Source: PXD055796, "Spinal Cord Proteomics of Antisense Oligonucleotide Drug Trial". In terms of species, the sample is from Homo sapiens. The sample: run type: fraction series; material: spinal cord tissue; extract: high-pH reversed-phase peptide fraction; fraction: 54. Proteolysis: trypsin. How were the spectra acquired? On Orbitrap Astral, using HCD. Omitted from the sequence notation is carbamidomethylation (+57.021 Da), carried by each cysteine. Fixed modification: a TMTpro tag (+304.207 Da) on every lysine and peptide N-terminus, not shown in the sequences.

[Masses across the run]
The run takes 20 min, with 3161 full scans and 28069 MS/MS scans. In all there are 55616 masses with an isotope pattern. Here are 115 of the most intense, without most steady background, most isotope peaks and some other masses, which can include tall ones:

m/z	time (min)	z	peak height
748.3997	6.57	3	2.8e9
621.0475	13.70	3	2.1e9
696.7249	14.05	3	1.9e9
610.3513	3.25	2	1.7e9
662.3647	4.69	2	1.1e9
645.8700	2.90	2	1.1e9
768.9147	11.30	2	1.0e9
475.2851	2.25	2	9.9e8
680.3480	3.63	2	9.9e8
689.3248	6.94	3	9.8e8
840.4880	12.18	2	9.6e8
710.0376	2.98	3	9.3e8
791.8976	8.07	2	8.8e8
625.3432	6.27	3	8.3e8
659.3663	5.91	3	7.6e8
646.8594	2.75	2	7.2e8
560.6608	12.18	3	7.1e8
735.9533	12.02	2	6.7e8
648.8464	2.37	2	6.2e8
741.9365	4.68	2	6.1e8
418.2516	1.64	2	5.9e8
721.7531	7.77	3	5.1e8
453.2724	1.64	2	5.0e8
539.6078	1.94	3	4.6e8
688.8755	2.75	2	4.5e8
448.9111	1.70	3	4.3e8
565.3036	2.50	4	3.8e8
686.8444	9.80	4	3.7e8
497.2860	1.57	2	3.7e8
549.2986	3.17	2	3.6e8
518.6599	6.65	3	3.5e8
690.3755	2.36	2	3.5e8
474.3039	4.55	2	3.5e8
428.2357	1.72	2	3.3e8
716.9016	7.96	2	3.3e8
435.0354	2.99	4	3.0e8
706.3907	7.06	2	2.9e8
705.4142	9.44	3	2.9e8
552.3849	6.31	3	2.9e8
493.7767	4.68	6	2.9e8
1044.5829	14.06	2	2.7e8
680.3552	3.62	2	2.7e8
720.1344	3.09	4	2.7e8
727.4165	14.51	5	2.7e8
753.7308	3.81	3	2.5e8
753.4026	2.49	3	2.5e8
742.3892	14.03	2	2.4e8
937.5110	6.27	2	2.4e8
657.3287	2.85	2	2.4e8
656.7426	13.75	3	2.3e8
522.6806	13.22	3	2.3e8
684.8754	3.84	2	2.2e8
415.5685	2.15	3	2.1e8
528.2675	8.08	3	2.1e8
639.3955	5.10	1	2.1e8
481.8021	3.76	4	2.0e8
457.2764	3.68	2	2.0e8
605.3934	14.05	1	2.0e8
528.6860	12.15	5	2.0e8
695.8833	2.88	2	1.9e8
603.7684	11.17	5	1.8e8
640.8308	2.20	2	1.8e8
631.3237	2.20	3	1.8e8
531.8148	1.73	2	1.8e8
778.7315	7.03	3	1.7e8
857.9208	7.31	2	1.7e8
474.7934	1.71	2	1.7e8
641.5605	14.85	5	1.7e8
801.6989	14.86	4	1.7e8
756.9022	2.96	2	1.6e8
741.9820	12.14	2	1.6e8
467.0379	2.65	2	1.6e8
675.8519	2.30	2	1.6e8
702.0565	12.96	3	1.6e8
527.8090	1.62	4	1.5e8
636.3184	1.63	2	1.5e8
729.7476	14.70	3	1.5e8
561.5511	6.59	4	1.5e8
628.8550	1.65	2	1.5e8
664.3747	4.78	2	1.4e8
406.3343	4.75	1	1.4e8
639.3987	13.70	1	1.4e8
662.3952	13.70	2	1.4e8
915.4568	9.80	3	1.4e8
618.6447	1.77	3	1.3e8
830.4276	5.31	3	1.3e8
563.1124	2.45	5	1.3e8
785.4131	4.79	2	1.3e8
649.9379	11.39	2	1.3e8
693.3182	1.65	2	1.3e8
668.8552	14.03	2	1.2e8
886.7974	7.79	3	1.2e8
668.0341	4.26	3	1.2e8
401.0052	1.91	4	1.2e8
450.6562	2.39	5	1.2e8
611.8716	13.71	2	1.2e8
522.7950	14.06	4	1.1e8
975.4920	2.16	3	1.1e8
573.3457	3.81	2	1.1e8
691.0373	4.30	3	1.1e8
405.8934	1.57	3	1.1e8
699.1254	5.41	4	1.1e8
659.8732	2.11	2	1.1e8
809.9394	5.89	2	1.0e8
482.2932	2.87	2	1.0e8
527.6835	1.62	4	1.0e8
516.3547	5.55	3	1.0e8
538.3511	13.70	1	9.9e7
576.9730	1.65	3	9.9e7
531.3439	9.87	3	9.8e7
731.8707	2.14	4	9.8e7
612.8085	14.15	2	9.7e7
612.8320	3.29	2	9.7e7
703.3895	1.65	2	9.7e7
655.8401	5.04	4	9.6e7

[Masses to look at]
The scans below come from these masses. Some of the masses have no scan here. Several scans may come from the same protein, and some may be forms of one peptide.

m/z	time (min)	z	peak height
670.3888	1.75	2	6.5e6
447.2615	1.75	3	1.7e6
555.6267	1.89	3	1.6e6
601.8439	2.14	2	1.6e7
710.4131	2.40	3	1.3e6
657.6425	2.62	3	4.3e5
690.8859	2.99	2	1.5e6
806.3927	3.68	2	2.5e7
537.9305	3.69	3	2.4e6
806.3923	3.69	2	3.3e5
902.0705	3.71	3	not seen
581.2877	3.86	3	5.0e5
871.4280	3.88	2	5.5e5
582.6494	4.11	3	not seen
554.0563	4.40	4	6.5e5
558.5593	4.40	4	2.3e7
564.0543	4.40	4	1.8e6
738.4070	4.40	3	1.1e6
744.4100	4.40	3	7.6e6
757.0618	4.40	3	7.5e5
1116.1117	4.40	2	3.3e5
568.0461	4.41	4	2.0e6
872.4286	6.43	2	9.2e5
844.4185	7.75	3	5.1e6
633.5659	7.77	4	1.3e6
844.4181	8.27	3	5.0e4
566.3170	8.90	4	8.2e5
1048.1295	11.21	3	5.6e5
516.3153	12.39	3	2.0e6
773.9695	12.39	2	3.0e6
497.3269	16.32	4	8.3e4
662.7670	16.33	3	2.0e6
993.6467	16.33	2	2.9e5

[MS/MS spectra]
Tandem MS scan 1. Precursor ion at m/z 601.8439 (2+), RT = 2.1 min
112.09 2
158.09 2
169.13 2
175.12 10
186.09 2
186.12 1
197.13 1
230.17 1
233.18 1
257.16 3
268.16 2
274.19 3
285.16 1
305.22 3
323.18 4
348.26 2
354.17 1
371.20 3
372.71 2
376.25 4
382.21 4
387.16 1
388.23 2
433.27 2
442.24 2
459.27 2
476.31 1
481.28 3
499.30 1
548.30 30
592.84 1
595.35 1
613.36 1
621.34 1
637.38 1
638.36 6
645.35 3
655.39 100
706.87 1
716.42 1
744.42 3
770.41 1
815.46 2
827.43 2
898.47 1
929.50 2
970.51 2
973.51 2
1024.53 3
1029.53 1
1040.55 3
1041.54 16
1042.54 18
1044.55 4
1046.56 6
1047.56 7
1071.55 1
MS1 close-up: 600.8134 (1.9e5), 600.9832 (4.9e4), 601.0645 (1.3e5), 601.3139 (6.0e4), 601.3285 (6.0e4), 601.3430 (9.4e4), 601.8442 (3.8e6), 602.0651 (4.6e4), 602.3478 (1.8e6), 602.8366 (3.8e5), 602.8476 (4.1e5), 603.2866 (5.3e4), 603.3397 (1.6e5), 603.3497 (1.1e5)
Annotated peaks:
y1 +R 175.12
y2 +V 274.19
y3 +N 388.23
y4 +A 459.27
y6 +PV 655.39
y7 +D 770.41
y8 +G 827.43
b1 +A 376.25
b2 +G 433.27
b3 +D 548.30
b4 +P 645.35
b5 +V 744.42
b6 +A 815.46
b7 +N 929.50
y1-NH3 158.09
y2-NH3 257.16
y3-NH3 371.20
y4-NH3 442.24
y6-NH3 638.36
a1 348.26
a5 716.42
parent-H2O++ 592.84
internal PV-CO 169.13
internal AN 186.09
internal PV 197.13
internal PVA 268.16
internal VAN 285.16
internal PVAN 382.21
internal PVANV 481.28
R-NH3 immonium 112.09
tag ion 305.22
Sequences that fit:
1) AGDPVANVR, firm, 99%
Source protein: Serine/threonine-protein phosphatase 2A 65 kDa regulatory subunit A alpha isoform (PPP2R1A, P30153)

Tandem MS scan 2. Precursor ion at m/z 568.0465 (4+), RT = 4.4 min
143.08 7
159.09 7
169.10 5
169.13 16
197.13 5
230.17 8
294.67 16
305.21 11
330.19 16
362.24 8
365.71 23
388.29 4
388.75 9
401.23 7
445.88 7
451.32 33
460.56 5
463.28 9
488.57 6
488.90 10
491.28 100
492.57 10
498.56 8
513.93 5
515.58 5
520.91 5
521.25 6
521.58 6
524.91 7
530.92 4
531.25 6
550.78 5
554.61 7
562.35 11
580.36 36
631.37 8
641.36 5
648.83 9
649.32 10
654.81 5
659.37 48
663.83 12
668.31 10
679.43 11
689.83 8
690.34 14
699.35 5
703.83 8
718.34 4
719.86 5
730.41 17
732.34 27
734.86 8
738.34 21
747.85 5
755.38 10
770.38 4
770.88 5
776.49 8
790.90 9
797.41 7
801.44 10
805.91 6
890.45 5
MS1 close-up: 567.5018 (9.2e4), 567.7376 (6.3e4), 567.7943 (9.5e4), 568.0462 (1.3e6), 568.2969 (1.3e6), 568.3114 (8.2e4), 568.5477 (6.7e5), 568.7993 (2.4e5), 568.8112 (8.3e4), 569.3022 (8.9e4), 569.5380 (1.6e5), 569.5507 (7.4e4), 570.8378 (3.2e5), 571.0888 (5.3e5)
Annotated peaks:
y1 +K 451.32
y2 +E 580.36
y3 +V 679.43
y4 +P 776.49
y4++ 388.75
y10++ 663.83
y11++ +A 699.35
y12++ +A 734.86
y13++ +A 770.38
y14++ +A 805.91
b1 +G 362.24
b2 +E 491.28
b4 +PA 659.37
b5 +A 730.41
b6 +A 801.44
y2-H2O 562.35
b4-H2O 641.36
a2 463.28
a4 631.37
internal AA 143.08
internal PA 169.10
internal PV-CO 169.13
internal PV 197.13
tag ion 305.21
y13++ M+1 770.88
Sequences that fit:
1) GEPAAAAAPEAGASPVEK, carrying a calcium ion in place of two protons (+37.947 Da) at an undetermined site, good, 90%
Source protein: Myristoylated alanine-rich C-kinase substrate (MARCKS, P29966)

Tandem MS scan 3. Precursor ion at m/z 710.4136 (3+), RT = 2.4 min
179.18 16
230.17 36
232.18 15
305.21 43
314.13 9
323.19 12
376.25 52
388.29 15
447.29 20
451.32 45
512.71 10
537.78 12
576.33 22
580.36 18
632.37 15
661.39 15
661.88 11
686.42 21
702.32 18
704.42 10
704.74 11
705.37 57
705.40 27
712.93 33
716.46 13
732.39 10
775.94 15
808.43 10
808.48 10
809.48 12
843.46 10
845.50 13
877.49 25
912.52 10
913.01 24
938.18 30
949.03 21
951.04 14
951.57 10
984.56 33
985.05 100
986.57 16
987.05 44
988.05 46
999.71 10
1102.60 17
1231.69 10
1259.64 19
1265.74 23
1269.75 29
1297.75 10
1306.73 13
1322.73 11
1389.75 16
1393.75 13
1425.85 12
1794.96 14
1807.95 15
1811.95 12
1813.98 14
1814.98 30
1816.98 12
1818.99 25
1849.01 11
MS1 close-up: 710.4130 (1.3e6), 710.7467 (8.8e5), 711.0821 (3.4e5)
Annotated peaks:
y1 +K 451.32
y2 +E 580.36
y4 +VE 808.48
y7++ +PSK 712.93
y10++ +AEE 877.49
b1 +A 376.25
b2 +A 447.29
b3 +E 576.33
b4 +E 705.37
b7++ +PSK 661.39
parent-H2O+++ 704.42
parent-NH3+++ 704.74
internal EPS 314.13
internal PSKV 716.46
internal PSKVE 845.50
tag ion 305.21
Sequences that fit:
1) AAEEPSKVEEK, firm, 99%
Source protein: Myristoylated alanine-rich C-kinase substrate (MARCKS, P29966)

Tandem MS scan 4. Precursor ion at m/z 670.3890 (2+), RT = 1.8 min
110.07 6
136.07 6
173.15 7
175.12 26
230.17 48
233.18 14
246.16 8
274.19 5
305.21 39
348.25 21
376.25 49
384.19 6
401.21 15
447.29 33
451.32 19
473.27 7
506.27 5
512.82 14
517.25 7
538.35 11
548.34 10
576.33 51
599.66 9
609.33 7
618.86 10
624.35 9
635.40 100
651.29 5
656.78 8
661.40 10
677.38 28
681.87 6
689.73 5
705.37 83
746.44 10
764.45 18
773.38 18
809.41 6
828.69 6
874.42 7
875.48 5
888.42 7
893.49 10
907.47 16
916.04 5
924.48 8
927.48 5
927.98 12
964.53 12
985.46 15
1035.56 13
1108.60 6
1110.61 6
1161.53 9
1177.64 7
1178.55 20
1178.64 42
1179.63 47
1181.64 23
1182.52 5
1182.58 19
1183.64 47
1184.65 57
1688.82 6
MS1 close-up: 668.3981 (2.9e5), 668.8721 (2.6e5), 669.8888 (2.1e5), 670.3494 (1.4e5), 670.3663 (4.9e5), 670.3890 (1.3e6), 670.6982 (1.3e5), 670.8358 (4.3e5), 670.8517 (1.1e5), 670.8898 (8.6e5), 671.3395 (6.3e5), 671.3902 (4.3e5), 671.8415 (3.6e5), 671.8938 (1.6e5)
Against scan 3, the neutral mass is about 789.46 Da lighter. The peaks in common include scan 3's b1, b2, b3, b4 and y1.
Annotated peaks:
y1 +K 451.32
y2 +S 538.35
y3 +P 635.40
y4 +E 764.45
y5 +E 893.49
y6 +A 964.53
b1 +A 376.25
b2 +A 447.29
b3 +E 576.33
b4 +E 705.37
y4-H2O 746.44
y5-H2O 875.48
a1 348.25
a3 548.34
a4 677.38
tag ion 305.21
Sequences that fit:
1) AAEEPSK, firm, 99%
Source protein: Myristoylated alanine-rich C-kinase substrate (MARCKS, P29966)

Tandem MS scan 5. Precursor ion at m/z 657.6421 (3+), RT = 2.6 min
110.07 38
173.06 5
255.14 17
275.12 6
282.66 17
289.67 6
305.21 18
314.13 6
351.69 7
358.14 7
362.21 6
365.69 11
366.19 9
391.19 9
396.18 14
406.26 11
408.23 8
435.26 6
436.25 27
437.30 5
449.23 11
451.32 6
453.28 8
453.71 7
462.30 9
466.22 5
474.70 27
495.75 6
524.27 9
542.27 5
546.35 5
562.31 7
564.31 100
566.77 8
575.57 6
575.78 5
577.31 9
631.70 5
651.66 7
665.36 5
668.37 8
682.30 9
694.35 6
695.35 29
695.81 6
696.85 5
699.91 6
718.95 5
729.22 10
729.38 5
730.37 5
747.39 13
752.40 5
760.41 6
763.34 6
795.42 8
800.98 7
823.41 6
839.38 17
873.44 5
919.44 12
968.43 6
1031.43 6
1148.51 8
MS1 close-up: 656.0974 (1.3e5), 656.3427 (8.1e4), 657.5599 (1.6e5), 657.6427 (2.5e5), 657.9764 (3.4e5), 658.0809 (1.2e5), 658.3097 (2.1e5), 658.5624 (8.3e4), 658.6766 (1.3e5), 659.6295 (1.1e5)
Annotated peaks:
y2 +HV 255.14
y4 +GH 449.23
y5 +L 562.31
y8 +GGA 747.39
y10 +GD 919.44
y13 +GGD 1148.51
b1 +M 436.25
b2 +Q 564.31
b3 +M 695.35
b4 +Q 823.41
a4 795.42
internal QGGD 358.14
H immonium 110.07
tag ion 305.21
Sequences that fit:
1) MQMQGGDGDGGALGHHV, firm, 99%
Source protein: Septin-2 (SEPTIN2, Q15019)

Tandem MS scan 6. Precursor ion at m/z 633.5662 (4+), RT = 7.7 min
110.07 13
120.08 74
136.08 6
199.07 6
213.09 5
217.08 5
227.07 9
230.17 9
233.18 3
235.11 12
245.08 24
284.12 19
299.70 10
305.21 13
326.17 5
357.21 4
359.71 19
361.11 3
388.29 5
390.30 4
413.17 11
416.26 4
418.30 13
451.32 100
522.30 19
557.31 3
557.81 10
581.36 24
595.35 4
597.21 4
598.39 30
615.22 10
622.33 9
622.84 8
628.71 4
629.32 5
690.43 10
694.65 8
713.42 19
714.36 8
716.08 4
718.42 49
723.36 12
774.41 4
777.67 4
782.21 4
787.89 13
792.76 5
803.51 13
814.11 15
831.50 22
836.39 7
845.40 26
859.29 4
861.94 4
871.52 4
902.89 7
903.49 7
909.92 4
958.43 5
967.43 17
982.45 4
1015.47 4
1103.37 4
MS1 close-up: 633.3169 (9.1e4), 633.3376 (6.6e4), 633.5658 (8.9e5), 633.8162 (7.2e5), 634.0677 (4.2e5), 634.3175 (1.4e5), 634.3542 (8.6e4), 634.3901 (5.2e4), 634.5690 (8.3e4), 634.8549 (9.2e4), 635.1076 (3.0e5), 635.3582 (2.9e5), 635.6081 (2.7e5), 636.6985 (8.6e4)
Annotated peaks:
y1 +K 451.32
y2 +F 598.39
y2++ 299.70
y3 +D 713.42
y3++ 357.21
b1 +I 418.30
b2 +Y 581.36
b3 +H 718.42
b3++ 359.71
b4 +L 831.50
b4++ 416.26
b6++ +PD 522.30
b7++ +A 557.81
b8++ +E 622.33
b10++ +SD 723.36
b11++ +E 787.89
b12++ +D 845.40
b13++ +E 909.92
b14++ +D 967.43
b10-H2O++ 714.36
b12-H2O++ 836.39
b14-H2O++ 958.43
a1 390.30
a3 690.43
a4 803.51
internal ES-H2O 199.07
internal PD 213.09
internal ES 217.08
internal DE-H2O 227.07
internal DE 245.08
internal PDA 284.12
internal LPD 326.17
internal PDAE 413.17
internal PDAESD 615.22
H immonium 110.07
F immonium 120.08
Y immonium 136.08
tag ion 305.21
Sequences that fit:
1) IYHLPDAESDEDEDFK, firm, 99%
Source protein: Septin-2 (SEPTIN2, Q15019)

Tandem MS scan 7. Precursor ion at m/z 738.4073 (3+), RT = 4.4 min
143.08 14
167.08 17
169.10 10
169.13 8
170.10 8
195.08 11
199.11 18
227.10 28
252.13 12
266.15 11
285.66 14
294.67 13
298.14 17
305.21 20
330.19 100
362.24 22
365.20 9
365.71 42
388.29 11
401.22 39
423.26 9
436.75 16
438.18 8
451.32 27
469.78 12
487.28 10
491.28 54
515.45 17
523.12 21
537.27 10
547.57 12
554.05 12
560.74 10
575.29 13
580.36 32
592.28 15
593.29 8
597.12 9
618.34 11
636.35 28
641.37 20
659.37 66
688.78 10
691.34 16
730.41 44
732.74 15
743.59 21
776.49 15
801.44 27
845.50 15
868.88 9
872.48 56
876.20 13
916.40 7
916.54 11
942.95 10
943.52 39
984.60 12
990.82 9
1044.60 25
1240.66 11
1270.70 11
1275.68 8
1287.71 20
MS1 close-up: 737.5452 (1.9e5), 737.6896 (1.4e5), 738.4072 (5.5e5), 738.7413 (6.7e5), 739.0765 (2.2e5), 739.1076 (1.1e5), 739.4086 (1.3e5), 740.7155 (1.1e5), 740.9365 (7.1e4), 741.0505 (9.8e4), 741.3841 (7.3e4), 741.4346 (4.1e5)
Compared with scan 2, the neutral mass is about 55.96 Da lighter. Shared peaks include scan 2's b1, b2, b4, b5, b6, y1, y2 and y4.
Annotated peaks:
y1 +K 451.32
y2 +E 580.36
y4 +PV 776.49
y5 +S[-18.0106] 845.50
y5++ 423.26
y6 +A 916.54
y7++ +G 487.28
y8 +A 1044.60
y10 +PE 1270.70
b1 +G 362.24
b2 +E 491.28
b4 +PA 659.37
b5 +A 730.41
b6 +A 801.44
b7 +A 872.48
b8 +A 943.52
b11 +PEA 1240.66
b4-H2O 641.37
parent-NH3+++ 732.74
internal AA 143.08
internal S[-18.0106]P 167.08
internal PA 169.10
internal EP-CO 199.11
internal EP 227.10
internal S[-18.0106]PV 266.15
internal EPA 298.14
tag ion 305.21
Sequences that fit:
1) GEPAAAAAPEAGAS[-18.0106]PVEK, good, 90%
Source protein: Myristoylated alanine-rich C-kinase substrate (MARCKS, P29966)

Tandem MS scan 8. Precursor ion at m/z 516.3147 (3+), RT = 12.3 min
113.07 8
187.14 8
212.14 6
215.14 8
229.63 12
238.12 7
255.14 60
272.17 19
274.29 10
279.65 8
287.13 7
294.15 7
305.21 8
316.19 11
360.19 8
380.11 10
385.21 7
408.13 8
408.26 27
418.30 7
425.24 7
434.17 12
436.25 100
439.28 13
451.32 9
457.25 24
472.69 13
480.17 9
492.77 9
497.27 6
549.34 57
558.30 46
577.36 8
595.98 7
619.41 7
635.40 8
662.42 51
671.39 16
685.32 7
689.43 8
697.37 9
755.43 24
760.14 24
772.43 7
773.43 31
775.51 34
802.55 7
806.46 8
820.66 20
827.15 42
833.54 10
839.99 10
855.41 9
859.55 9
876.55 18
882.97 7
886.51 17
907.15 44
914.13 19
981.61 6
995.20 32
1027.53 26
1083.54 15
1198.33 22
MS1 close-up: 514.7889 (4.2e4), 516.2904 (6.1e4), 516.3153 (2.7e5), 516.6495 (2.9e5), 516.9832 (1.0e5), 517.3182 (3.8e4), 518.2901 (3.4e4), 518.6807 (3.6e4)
Annotated peaks:
y2 +PR 272.17
y4 +GQ 457.25
y5 +T 558.30
y5++ 279.65
y6 +L 671.39
y7 +T 772.43
b1 +M 436.25
b2 +I 549.34
b3 +L 662.42
b4 +L 775.51
b5 +T 876.55
y2-NH3 255.14
a1 408.26
internal LT-CO 187.14
internal LT 215.14
internal TGQ 287.13
internal TLT 316.19
tag ion 305.21
Sequences that fit:
1) MILLTLTGQPR, firm, 99%
Source protein: NADH-ubiquinone oxidoreductase chain 5 (MT-ND5, P03915)

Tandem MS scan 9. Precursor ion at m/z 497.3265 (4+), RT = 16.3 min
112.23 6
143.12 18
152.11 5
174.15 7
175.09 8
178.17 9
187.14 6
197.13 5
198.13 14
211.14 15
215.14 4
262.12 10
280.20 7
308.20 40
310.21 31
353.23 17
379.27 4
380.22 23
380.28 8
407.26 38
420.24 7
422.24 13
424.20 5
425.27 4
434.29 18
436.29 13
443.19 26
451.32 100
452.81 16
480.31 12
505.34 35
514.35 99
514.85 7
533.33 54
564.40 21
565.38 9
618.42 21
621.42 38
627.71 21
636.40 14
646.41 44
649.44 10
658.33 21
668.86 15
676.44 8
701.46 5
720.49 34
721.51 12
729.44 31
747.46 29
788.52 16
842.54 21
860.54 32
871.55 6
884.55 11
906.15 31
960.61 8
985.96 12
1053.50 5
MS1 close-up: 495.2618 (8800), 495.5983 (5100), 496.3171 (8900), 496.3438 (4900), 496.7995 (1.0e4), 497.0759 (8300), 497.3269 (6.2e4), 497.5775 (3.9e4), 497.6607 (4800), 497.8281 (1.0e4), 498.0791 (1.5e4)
Annotated peaks:
y1 +K 451.32
y2 +L 564.40
y3 +G 621.42
y4 +V 720.49
y7++ +PPL 514.35
b1 +D 420.24
b2 +L 533.33
b3 +L 646.41
b4 +T 747.46
b5 +L 860.54
y1-NH3 434.29
b4-H2O 729.44
a2 505.34
a3 618.42
internal LT-CO 187.14
internal VP 197.13
internal PL 211.14
internal LT 215.14
internal PPL 308.20
internal LVP 310.21
internal LVPP 407.26
Sequences that fit:
1) DLLTLVPPLVGLK, firm, 99%
Source protein: Solute carrier family 41 member 3 (SLC41A3, Q96GZ6)

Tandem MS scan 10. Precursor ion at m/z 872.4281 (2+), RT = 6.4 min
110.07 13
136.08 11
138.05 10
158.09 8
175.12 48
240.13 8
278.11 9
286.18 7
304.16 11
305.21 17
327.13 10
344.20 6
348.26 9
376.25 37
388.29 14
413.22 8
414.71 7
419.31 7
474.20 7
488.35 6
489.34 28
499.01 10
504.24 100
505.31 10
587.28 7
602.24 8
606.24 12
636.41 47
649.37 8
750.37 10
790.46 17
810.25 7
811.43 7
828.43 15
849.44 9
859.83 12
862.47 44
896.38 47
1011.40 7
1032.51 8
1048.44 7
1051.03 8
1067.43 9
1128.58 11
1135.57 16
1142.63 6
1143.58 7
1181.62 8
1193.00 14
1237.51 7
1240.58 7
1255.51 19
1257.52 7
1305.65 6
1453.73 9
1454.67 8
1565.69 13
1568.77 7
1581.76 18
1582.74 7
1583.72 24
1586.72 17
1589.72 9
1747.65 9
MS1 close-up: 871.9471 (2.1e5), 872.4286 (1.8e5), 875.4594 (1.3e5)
Annotated peaks:
y1 +R 175.12
y2 +E 304.16
y4 +AE 504.24
y7 +NYD 896.38
y8 +D 1011.40
y10 +FP 1255.51
b1 +A 376.25
b2 +I 489.34
b3 +F 636.41
y1-NH3 158.09
y5-NH3 602.24
y10-H2O 1237.51
a1 348.26
internal NY 278.11
internal PDN 327.13
internal FPDN 474.20
Y immonium 136.08
tag ion 305.21
Sequences that fit:
1) AIFPDNYDAEER, firm, 99%
Source protein: Inactive ADP-ribosyltransferase ARH2 (ADPRHL1, Q8NDY3)

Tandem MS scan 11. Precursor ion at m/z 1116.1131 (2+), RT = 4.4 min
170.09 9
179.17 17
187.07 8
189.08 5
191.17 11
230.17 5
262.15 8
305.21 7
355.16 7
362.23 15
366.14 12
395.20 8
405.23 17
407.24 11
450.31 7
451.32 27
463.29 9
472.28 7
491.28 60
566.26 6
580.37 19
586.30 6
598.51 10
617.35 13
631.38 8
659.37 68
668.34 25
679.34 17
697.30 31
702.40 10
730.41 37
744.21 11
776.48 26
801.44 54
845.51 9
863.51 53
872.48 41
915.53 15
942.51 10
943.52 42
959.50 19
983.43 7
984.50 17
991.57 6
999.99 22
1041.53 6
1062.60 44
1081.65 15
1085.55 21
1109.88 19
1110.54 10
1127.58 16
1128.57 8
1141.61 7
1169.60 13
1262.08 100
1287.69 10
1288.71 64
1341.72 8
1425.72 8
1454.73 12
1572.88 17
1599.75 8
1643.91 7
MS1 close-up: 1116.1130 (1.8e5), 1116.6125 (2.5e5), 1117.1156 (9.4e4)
Relative to scan 7, the neutral mass is about 18.01 Da heavier. Shared peaks include scan 7's b4, b5, b6, b7, b8, y1, y2 and y4. Moved by the same mass: that scan's y5 to 863.51, y8 to 1062.60, y10 to 1288.71.
Annotated peaks:
y1 +K 451.32
y2 +E 580.37
y4 +PV 776.48
y5 +S 863.51
y7 +GA 991.57
y8 +A 1062.60
y10 +PE 1288.71
y14 1572.88
y15 +A 1643.91
b1 +G 362.23
b2 +E 491.28
b4 +PA 659.37
b5 +A 730.41
b6 +A 801.44
b7 +A 872.48
b8 +A 943.52
b10 +PE 1169.60
y5-H2O 845.51
y11-H2O 1341.72
a2 463.29
internal PEAG 355.16
tag ion 305.21
Sequences that fit:
1) GEPAAAAAPEAGASPVEK, firm, 99%
Source protein: Myristoylated alanine-rich C-kinase substrate (MARCKS, P29966)

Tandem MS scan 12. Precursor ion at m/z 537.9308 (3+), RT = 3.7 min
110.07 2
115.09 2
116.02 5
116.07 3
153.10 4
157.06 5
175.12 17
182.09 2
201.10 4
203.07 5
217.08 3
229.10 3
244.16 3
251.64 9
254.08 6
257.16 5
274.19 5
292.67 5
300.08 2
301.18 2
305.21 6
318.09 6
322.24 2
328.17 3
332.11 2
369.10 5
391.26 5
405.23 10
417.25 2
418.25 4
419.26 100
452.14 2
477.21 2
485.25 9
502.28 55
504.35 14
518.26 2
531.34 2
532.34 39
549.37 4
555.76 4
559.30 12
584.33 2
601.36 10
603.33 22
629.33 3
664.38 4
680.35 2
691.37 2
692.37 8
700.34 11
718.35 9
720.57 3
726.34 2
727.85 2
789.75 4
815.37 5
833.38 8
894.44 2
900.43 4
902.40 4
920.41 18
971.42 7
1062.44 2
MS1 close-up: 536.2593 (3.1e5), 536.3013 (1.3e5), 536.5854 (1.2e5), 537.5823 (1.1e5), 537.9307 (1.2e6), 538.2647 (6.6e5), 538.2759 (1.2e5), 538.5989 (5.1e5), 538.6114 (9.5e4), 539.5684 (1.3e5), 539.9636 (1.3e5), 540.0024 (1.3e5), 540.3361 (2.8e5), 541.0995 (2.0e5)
Annotated peaks:
y1 +R 175.12
y2 +V 274.19
y3 +M 405.23
y4 +P 502.28
y4++ 251.64
y5 +T 603.33
y6 +D 718.35
y7 +D 833.38
y8 +S 920.41
b1 +N 419.26
b2 +L 532.34
b3 +C 692.37
y2-NH3 257.16
y4-NH3 485.25
y6-H2O 700.34
y7-H2O 815.37
y8-H2O 902.40
y9-H2O 1062.44
a1 391.26
a2 504.35
a3 664.38
internal PM-CO 201.10
internal SD 203.07
internal DT 217.08
internal PM 229.10
internal SDD-H2O 300.08
internal SDD 318.09
internal PMV 328.17
internal DDT 332.11
tag ion 305.21
Sequences that fit:
1) NLCSDDTPMVR, firm, 99%
Source protein: Serine/threonine-protein phosphatase 2A 65 kDa regulatory subunit A alpha isoform (PPP2R1A, P30153)

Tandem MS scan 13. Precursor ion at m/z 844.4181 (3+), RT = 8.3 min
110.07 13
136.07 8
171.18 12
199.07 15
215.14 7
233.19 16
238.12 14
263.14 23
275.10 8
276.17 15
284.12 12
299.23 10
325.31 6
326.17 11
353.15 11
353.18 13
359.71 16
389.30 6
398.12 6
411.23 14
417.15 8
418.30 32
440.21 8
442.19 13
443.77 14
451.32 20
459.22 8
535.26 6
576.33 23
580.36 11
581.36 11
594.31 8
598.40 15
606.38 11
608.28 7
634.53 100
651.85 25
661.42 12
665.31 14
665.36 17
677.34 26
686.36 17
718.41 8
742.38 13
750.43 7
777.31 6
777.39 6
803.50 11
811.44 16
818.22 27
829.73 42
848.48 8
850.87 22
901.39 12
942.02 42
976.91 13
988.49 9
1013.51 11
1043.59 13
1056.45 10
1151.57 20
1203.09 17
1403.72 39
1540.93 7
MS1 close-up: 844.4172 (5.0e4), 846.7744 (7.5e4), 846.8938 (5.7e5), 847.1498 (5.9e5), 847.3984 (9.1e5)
The same neutral mass as scan 6, in a different charge state. Shared peaks include scan 6's b1, b2, b3, b3++, y1 and y2.
Annotated peaks:
y1 +K 451.32
y2 +F 598.40
y12++ 850.87
b1 +I 418.30
b2 +Y 581.36
b3 +H 718.41
b3++ 359.71
b6 +LPD 1043.59
y6-NH3++ 535.26
H immonium 110.07
Y immonium 136.07
Sequences that fit:
1) IYHLPDAESDEDEDFK, good, 90%
Source protein: Septin-2 (SEPTIN2, Q15019)

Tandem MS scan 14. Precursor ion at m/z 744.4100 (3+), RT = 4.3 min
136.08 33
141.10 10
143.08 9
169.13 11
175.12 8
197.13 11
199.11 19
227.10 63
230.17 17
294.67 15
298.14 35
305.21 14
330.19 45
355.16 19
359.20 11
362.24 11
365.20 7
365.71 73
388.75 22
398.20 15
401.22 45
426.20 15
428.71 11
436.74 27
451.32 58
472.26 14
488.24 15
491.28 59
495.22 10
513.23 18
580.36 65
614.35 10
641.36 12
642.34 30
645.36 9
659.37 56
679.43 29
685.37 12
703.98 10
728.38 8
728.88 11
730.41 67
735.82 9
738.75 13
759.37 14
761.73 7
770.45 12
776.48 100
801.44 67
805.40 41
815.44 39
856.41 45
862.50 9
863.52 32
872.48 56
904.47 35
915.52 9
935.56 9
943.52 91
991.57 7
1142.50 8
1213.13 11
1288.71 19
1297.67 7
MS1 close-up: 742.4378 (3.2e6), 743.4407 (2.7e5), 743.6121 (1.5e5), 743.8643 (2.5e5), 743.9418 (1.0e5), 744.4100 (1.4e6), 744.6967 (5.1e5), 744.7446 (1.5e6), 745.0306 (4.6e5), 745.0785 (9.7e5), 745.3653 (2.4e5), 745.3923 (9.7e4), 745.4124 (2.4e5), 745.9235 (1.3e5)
The same neutral mass as scan 11, at another charge and at about the same time. The peaks in common include scan 11's b7, b8, y1, y2, y4, y5, y7 and y10.
Annotated peaks:
y1 +K 451.32
y2 +E 580.36
y3 +V 679.43
y4 +P 776.48
y4++ 388.75
y5 +S 863.52
y7 +GA 991.57
y10 +PEA 1288.71
b1 +G 362.24
b2 +E 491.28
b4 +PA 659.37
b5 +A 730.41
b6 +A 801.44
b7 +A 872.48
b8 +A 943.52
b12 1297.67
b4-H2O 641.36
a8 915.52
internal AA 143.08
internal PV-CO 169.13
internal PV 197.13
internal EP-CO 199.11
internal EP 227.10
internal EPA 298.14
internal PEAG 355.16
internal PEAGA 426.20
internal PEAGAS 513.23
tag ion 305.21
Sequences that fit:
1) GEPAAAAAPEAGASPVEK, firm, 99%
Source protein: Myristoylated alanine-rich C-kinase substrate (MARCKS, P29966)

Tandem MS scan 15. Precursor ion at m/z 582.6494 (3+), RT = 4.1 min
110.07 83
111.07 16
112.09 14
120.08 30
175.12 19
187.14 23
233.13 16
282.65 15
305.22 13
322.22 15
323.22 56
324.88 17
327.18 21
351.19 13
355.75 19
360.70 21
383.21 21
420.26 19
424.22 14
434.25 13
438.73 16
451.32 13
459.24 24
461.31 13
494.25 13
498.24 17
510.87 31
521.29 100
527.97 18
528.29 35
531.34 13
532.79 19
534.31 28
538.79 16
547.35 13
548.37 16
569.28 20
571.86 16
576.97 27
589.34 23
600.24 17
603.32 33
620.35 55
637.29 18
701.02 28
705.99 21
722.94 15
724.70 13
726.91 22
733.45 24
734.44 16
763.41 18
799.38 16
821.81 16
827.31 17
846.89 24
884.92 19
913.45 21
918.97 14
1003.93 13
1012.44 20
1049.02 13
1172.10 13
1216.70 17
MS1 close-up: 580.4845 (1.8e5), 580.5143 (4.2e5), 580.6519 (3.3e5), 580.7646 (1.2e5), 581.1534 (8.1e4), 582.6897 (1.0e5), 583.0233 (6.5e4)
Annotated peaks:
y1 +R 175.12
y3 +HA 383.21
y4 +D 498.24
y5 +A 569.28
y7 +ET 799.38
b2 +TD 521.29
b3 +V 620.35
b4 +I 733.45
parent-NH3+++ 576.97
H immonium 110.07
tag ion 305.22
Sequences that fit:
1) TDVITIETADHAR, firm, 99%
Source protein: Major vault protein (MVP, Q14764)

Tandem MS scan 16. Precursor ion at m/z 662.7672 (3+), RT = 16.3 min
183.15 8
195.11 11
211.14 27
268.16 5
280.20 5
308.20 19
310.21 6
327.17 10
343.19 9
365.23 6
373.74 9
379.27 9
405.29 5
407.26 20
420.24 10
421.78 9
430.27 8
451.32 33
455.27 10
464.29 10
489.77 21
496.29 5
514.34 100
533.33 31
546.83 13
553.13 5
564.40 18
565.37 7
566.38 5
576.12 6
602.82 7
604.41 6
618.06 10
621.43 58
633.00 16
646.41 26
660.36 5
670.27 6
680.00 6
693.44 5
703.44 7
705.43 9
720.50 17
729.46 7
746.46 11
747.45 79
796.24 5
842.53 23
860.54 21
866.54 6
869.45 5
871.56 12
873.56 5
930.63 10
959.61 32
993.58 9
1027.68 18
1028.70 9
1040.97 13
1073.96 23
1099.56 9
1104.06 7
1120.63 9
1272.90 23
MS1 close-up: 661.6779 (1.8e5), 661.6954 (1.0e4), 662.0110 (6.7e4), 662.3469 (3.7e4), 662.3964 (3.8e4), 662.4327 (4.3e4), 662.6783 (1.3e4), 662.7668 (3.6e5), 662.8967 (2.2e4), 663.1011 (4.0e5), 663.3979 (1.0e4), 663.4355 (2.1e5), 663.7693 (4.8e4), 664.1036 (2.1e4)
Same neutral mass as scan 9, at another charge and at about the same time. The peaks in common include that scan's b3, b4, b5, y1, y2, y3, y4 and y7++.
Annotated peaks:
y1 +K 451.32
y2 +L 564.40
y3 +G 621.43
y4 +V 720.50
y6 +PL 930.63
y7 +P 1027.68
y7++ 514.34
b1 +D 420.24
b2 +L 533.33
b3 +L 646.41
b4 +T 747.45
b5 +L 860.54
b6 +V 959.61
b4-H2O 729.46
b5-H2O 842.53
internal PL-CO 183.15
internal PP 195.11
internal PL 211.14
internal PPL 308.20
internal LVP 310.21
internal LVPP 407.26
internal PPLVG 464.29
Sequences that fit:
1) DLLTLVPPLVGLK, firm, 99%
Source protein: Solute carrier family 41 member 3 (SLC41A3, Q96GZ6)

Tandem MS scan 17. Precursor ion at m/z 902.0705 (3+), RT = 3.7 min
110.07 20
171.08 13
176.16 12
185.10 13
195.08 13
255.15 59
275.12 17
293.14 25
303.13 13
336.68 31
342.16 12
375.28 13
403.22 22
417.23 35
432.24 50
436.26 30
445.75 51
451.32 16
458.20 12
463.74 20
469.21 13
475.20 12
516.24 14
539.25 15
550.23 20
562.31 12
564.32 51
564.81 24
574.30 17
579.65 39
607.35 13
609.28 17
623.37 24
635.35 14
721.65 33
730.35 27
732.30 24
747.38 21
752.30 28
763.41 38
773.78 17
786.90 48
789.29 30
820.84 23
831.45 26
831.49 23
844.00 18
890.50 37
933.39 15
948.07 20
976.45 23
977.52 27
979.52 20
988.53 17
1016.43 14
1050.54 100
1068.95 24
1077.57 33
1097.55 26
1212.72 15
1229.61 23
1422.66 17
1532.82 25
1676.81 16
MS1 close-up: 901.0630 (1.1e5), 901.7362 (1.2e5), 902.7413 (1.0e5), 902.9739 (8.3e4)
Annotated peaks:
y2 +HV 255.15
y5 +LGH 562.31
y8 +GGA 747.38
b1 +M 436.26
b2 +Q 564.32
b3 +A 635.35
b4 +Q 763.41
y11-H2O 1016.43
a3 607.35
H immonium 110.07
Sequences that fit:
1) MQAQM[+15.9949]QMQMQGGDGDGGALGHHV, tentative, 45%
2) MQAQMQM[+15.9949]QMQGGDGDGGALGHHV, speculative, 25%
3) MQAQMQMQM[+15.9949]QGGDGDGGALGHHV, speculative, 20%
Same sequence; the site is what is uncertain.
Source protein: Septin-2 (SEPTIN2, Q15019)

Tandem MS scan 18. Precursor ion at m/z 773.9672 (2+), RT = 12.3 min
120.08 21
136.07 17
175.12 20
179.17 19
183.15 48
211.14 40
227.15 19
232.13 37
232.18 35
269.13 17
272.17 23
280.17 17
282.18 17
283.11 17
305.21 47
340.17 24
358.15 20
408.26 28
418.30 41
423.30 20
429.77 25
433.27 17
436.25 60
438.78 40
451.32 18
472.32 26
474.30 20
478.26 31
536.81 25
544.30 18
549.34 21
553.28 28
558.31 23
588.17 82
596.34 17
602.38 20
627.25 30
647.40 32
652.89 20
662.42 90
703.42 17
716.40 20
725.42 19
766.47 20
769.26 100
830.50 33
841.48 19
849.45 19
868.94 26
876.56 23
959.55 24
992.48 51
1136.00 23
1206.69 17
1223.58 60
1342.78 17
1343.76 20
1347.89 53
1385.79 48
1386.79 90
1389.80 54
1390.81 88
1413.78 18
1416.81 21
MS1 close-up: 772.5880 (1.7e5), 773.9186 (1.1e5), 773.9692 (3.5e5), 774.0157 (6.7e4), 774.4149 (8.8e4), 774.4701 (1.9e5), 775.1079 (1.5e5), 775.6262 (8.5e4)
Same neutral mass as scan 8, in a different charge state and at about the same time. Recurring here: that scan's b1, b2, b3, b5, y2 and y5.
Annotated peaks:
y1 +R 175.12
y2 +P 272.17
y5 +TGQ 558.31
b1 +M 436.25
b2 +I 549.34
b3 +L 662.42
b5 +LT 876.56
a1 408.26
tag ion 305.21
Sequences that fit:
1) MILLTLTGQPR, good, 90%
Source protein: NADH-ubiquinone oxidoreductase chain 5 (MT-ND5, P03915)

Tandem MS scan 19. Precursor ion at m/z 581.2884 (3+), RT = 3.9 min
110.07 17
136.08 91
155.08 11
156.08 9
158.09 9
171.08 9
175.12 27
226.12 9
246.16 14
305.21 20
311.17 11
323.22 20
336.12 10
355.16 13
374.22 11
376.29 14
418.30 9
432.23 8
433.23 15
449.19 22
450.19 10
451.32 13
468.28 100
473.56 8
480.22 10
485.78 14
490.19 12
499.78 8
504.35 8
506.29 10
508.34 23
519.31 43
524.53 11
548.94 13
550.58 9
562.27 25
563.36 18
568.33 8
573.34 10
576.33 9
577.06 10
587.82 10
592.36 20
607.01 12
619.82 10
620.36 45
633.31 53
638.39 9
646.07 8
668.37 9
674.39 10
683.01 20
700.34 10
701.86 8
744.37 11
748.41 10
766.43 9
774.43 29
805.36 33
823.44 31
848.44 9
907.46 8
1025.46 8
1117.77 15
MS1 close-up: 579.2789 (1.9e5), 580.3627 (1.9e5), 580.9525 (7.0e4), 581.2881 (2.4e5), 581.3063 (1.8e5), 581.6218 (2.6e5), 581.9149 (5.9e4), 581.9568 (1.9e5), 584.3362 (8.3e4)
Annotated peaks:
y1 +R 175.12
y3 +NC 449.19
y4 +I 562.27
y5 +A 633.31
y7 +GD 805.36
b2 +VD 519.31
b3 +T 620.36
b5 +PG 774.43
y1-NH3 158.09
a1 376.29
a3 592.36
internal YGD 336.12
internal PGYGD 490.19
Y immonium 136.08
tag ion 305.21
Sequences that fit:
1) VDTPGYGDAINCR, firm, 99%
Source protein: Septin-2 (SEPTIN2, Q15019)

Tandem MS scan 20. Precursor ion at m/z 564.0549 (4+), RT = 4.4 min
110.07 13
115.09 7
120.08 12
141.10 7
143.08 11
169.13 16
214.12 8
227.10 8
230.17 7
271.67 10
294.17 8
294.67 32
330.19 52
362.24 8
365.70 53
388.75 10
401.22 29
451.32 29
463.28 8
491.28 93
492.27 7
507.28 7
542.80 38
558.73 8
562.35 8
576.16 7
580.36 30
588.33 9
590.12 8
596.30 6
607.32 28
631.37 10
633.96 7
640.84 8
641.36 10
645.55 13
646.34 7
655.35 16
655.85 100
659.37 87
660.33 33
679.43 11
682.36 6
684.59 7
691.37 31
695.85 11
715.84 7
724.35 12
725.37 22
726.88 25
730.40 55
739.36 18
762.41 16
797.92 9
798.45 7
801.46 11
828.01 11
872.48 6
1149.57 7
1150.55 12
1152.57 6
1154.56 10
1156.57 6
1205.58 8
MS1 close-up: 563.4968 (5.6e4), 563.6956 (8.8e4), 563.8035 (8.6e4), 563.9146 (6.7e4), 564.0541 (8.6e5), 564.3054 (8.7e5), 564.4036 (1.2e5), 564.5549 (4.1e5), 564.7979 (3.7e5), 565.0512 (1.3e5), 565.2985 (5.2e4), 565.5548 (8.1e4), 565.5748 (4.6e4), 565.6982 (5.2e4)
Annotated peaks: no ion series assigned
Sequences that fit: none found

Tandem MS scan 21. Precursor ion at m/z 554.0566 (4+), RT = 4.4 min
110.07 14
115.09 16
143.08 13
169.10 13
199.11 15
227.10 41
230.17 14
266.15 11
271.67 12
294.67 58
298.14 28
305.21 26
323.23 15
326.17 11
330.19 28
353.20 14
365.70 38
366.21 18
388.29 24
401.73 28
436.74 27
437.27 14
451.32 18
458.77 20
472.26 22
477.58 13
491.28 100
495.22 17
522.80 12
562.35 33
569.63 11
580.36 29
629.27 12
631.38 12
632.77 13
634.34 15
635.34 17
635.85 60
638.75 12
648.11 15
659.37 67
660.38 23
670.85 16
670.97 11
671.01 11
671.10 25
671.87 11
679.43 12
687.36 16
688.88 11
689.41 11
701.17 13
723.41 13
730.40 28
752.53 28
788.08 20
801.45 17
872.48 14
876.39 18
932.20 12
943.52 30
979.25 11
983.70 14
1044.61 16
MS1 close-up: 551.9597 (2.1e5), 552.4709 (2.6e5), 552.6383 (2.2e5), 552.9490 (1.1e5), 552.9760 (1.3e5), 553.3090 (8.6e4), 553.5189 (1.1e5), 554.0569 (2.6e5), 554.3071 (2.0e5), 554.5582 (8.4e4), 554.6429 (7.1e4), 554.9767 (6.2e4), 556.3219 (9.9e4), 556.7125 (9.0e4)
Same neutral mass as scan 7, at another charge and at about the same time. Recurring here: that scan's b2, b4, b5, b6, b7, b8, y1 and y2.
Annotated peaks:
y1 +K 451.32
y2 +E 580.36
y3 +V 679.43
y6++ +AS[-18.0106]P 458.77
y8++ +AG 522.80
y10++ +PE 635.85
b2 +GE 491.28
b4 +PA 659.37
b5 +A 730.40
b6 +A 801.45
b7 +A 872.48
b8 +A 943.52
y2-H2O 562.35
internal S[-18.0106]PV 266.15
internal EPA 298.14
internal PVE 326.17
internal PEAGAS[-18.0106] 495.22
tag ion 305.21
Sequences that fit:
1) GEPAAAAAPEAGAS[-18.0106]PVEK, fair, 75%
2) GEPAAAAAPE[-18.0106]AGASPVEK, speculative, 10%
Same sequence; the site is what is uncertain.
Source protein: Myristoylated alanine-rich C-kinase substrate (MARCKS, P29966)

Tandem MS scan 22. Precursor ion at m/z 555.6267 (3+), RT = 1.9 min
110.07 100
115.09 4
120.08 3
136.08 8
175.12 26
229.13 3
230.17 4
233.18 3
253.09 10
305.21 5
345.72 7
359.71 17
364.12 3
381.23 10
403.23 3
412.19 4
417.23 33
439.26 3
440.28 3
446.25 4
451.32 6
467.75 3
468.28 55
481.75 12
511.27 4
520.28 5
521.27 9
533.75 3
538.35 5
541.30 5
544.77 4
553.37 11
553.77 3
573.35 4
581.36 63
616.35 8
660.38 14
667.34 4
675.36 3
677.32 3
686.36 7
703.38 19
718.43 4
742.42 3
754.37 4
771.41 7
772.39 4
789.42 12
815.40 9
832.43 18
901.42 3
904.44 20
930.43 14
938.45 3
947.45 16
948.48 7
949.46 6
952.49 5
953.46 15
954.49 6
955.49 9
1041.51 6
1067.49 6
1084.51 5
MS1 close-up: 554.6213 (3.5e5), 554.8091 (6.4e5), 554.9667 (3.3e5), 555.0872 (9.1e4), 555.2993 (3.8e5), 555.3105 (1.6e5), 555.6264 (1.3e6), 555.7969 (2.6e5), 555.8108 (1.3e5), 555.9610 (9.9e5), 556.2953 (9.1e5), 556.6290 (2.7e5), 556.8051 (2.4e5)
Annotated peaks:
y1 +R 175.12
y3 +NR[+0.9840] 446.25
y5 +GL 616.35
y6 +S 703.38
y7 +E 832.43
y8 +D 947.45
y9 +H 1084.51
b1 +Y 468.28
b2 +L 581.36
b3++ +H 359.71
b4++ +D 417.23
b5++ +E 481.75
b7++ +SG 553.77
b9++ +LN 667.34
y6-NH3 686.36
y7-NH3 815.40
y8-NH3 930.43
y9-NH3 1067.49
y9-H2O++ 533.75
b7-H2O++ 544.77
a1 440.28
a2 553.37
internal HD 253.09
H immonium 110.07
Y immonium 136.08
tag ion 305.21
Sequences that fit:
1) YLHDESGLNR[+0.9840]R, fair, 75%
2) YLHDESGLN[+0.9840]RR, speculative, 10%
Same sequence; the site is what is uncertain.
Source protein: Septin-2 (SEPTIN2, Q15019)

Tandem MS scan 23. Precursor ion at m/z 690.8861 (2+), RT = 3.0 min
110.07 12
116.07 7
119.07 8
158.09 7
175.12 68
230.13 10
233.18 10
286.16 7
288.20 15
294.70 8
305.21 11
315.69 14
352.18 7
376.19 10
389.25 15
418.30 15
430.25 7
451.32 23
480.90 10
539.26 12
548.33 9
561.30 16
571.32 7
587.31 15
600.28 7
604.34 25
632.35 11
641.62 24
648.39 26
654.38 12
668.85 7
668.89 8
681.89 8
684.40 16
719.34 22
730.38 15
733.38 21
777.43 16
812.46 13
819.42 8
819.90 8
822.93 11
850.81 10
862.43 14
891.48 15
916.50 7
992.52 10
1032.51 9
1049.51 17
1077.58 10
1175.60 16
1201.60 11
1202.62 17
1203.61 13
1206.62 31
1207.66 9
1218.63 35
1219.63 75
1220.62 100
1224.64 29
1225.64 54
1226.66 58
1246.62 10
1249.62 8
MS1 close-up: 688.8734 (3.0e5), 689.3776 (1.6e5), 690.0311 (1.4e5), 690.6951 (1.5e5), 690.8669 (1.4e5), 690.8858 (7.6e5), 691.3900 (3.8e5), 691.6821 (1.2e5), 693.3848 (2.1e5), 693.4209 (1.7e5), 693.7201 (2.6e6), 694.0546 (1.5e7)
Annotated peaks:
y1 +R 175.12
y2 +L 288.20
y3 +T 389.25
y5 +NT 604.34
y6 +E 733.38
y7 +E 862.43
b1 +L 418.30
b3 +TE 648.39
b4 +E 777.43
b5 +N 891.48
b6 +T 992.52
y1-NH3 158.09
y5-NH3 587.31
parent-H2O++ 681.89
tag ion 305.21
Sequences that fit:
1) LTEENTTLR, firm, 99%
Source protein: Retrotransposon-derived protein PEG10 (PEG10, Q86TG7)

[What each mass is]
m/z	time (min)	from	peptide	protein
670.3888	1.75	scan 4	AAEEPSK	MARCKS
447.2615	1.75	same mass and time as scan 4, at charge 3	AAEEPSK	MARCKS
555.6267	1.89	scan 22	YLHDESGLNR[+0.9840]R (site uncertain)	SEPTIN2
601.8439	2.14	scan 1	AGDPVANVR	PPP2R1A
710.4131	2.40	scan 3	AAEEPSKVEEK	MARCKS
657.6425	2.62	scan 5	MQMQGGDGDGGALGHHV	SEPTIN2
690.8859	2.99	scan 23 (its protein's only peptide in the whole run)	LTEENTTLR	PEG10 (rests on one peptide)
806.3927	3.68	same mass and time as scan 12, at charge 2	NLCSDDTPMVR	PPP2R1A
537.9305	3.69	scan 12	NLCSDDTPMVR	PPP2R1A
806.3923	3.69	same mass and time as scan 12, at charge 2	NLCSDDTPMVR	PPP2R1A
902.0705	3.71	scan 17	MQAQM[+15.9949]QMQMQGGDGDGGALGHHV (site uncertain)	SEPTIN2
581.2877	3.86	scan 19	VDTPGYGDAINCR	SEPTIN2
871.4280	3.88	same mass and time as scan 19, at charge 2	VDTPGYGDAINCR	SEPTIN2
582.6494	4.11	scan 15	TDVITIETADHAR	MVP
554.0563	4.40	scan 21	GEPAAAAAPEAGAS[-18.0106]PVEK (site uncertain)	MARCKS
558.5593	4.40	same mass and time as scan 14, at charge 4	GEPAAAAAPEAGASPVEK	MARCKS
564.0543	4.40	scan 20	unknown	-
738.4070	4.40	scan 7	GEPAAAAAPEAGAS[-18.0106]PVEK	MARCKS
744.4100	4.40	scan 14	GEPAAAAAPEAGASPVEK	MARCKS
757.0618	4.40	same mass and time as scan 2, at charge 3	GEPAAAAAPEAGASPVEK plus a calcium ion in place of two protons (+37.947 Da), site not determined	MARCKS
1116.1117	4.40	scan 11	GEPAAAAAPEAGASPVEK	MARCKS
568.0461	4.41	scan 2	GEPAAAAAPEAGASPVEK with a calcium ion in place of two protons (+37.947 Da); the site is not settled	MARCKS
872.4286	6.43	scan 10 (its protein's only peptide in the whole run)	AIFPDNYDAEER	ADPRHL1 (rests on one peptide)
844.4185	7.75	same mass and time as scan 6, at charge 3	IYHLPDAESDEDEDFK	SEPTIN2
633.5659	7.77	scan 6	IYHLPDAESDEDEDFK	SEPTIN2
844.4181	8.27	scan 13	IYHLPDAESDEDEDFK	SEPTIN2
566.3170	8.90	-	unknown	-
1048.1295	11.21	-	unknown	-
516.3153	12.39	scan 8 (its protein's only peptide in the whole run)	MILLTLTGQPR	MT-ND5 (rests on one peptide)
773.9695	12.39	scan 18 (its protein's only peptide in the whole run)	MILLTLTGQPR	MT-ND5 (rests on one peptide)
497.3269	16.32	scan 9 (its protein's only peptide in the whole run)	DLLTLVPPLVGLK	SLC41A3 (rests on one peptide)
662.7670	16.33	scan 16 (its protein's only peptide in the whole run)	DLLTLVPPLVGLK	SLC41A3 (rests on one peptide)
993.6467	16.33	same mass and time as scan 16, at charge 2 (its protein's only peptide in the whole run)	DLLTLVPPLVGLK	SLC41A3 (rests on one peptide)

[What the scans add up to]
- Scans 1 and 12: 2 peptides of Serine/threonine-protein phosphatase 2A 65 kDa regulatory subunit A alpha isoform (PPP2R1A, P30153). These scans cover residues 172-182 and 529-537 of its 589 residues.
- Scans 2, 3, 4, 7, 11, 14 and 21: 3 peptides of Myristoylated alanine-rich C-kinase substrate (MARCKS, P29966). These scans cover residues 88-105 and 257-267 of its 332 residues.
- Scans 5, 6, 13, 17, 19 and 22: 5 peptides of Septin-2 (SEPTIN2, Q15019). These scans cover residues 100-112, 129-139, 210-225 and 339-361 of its 361 residues.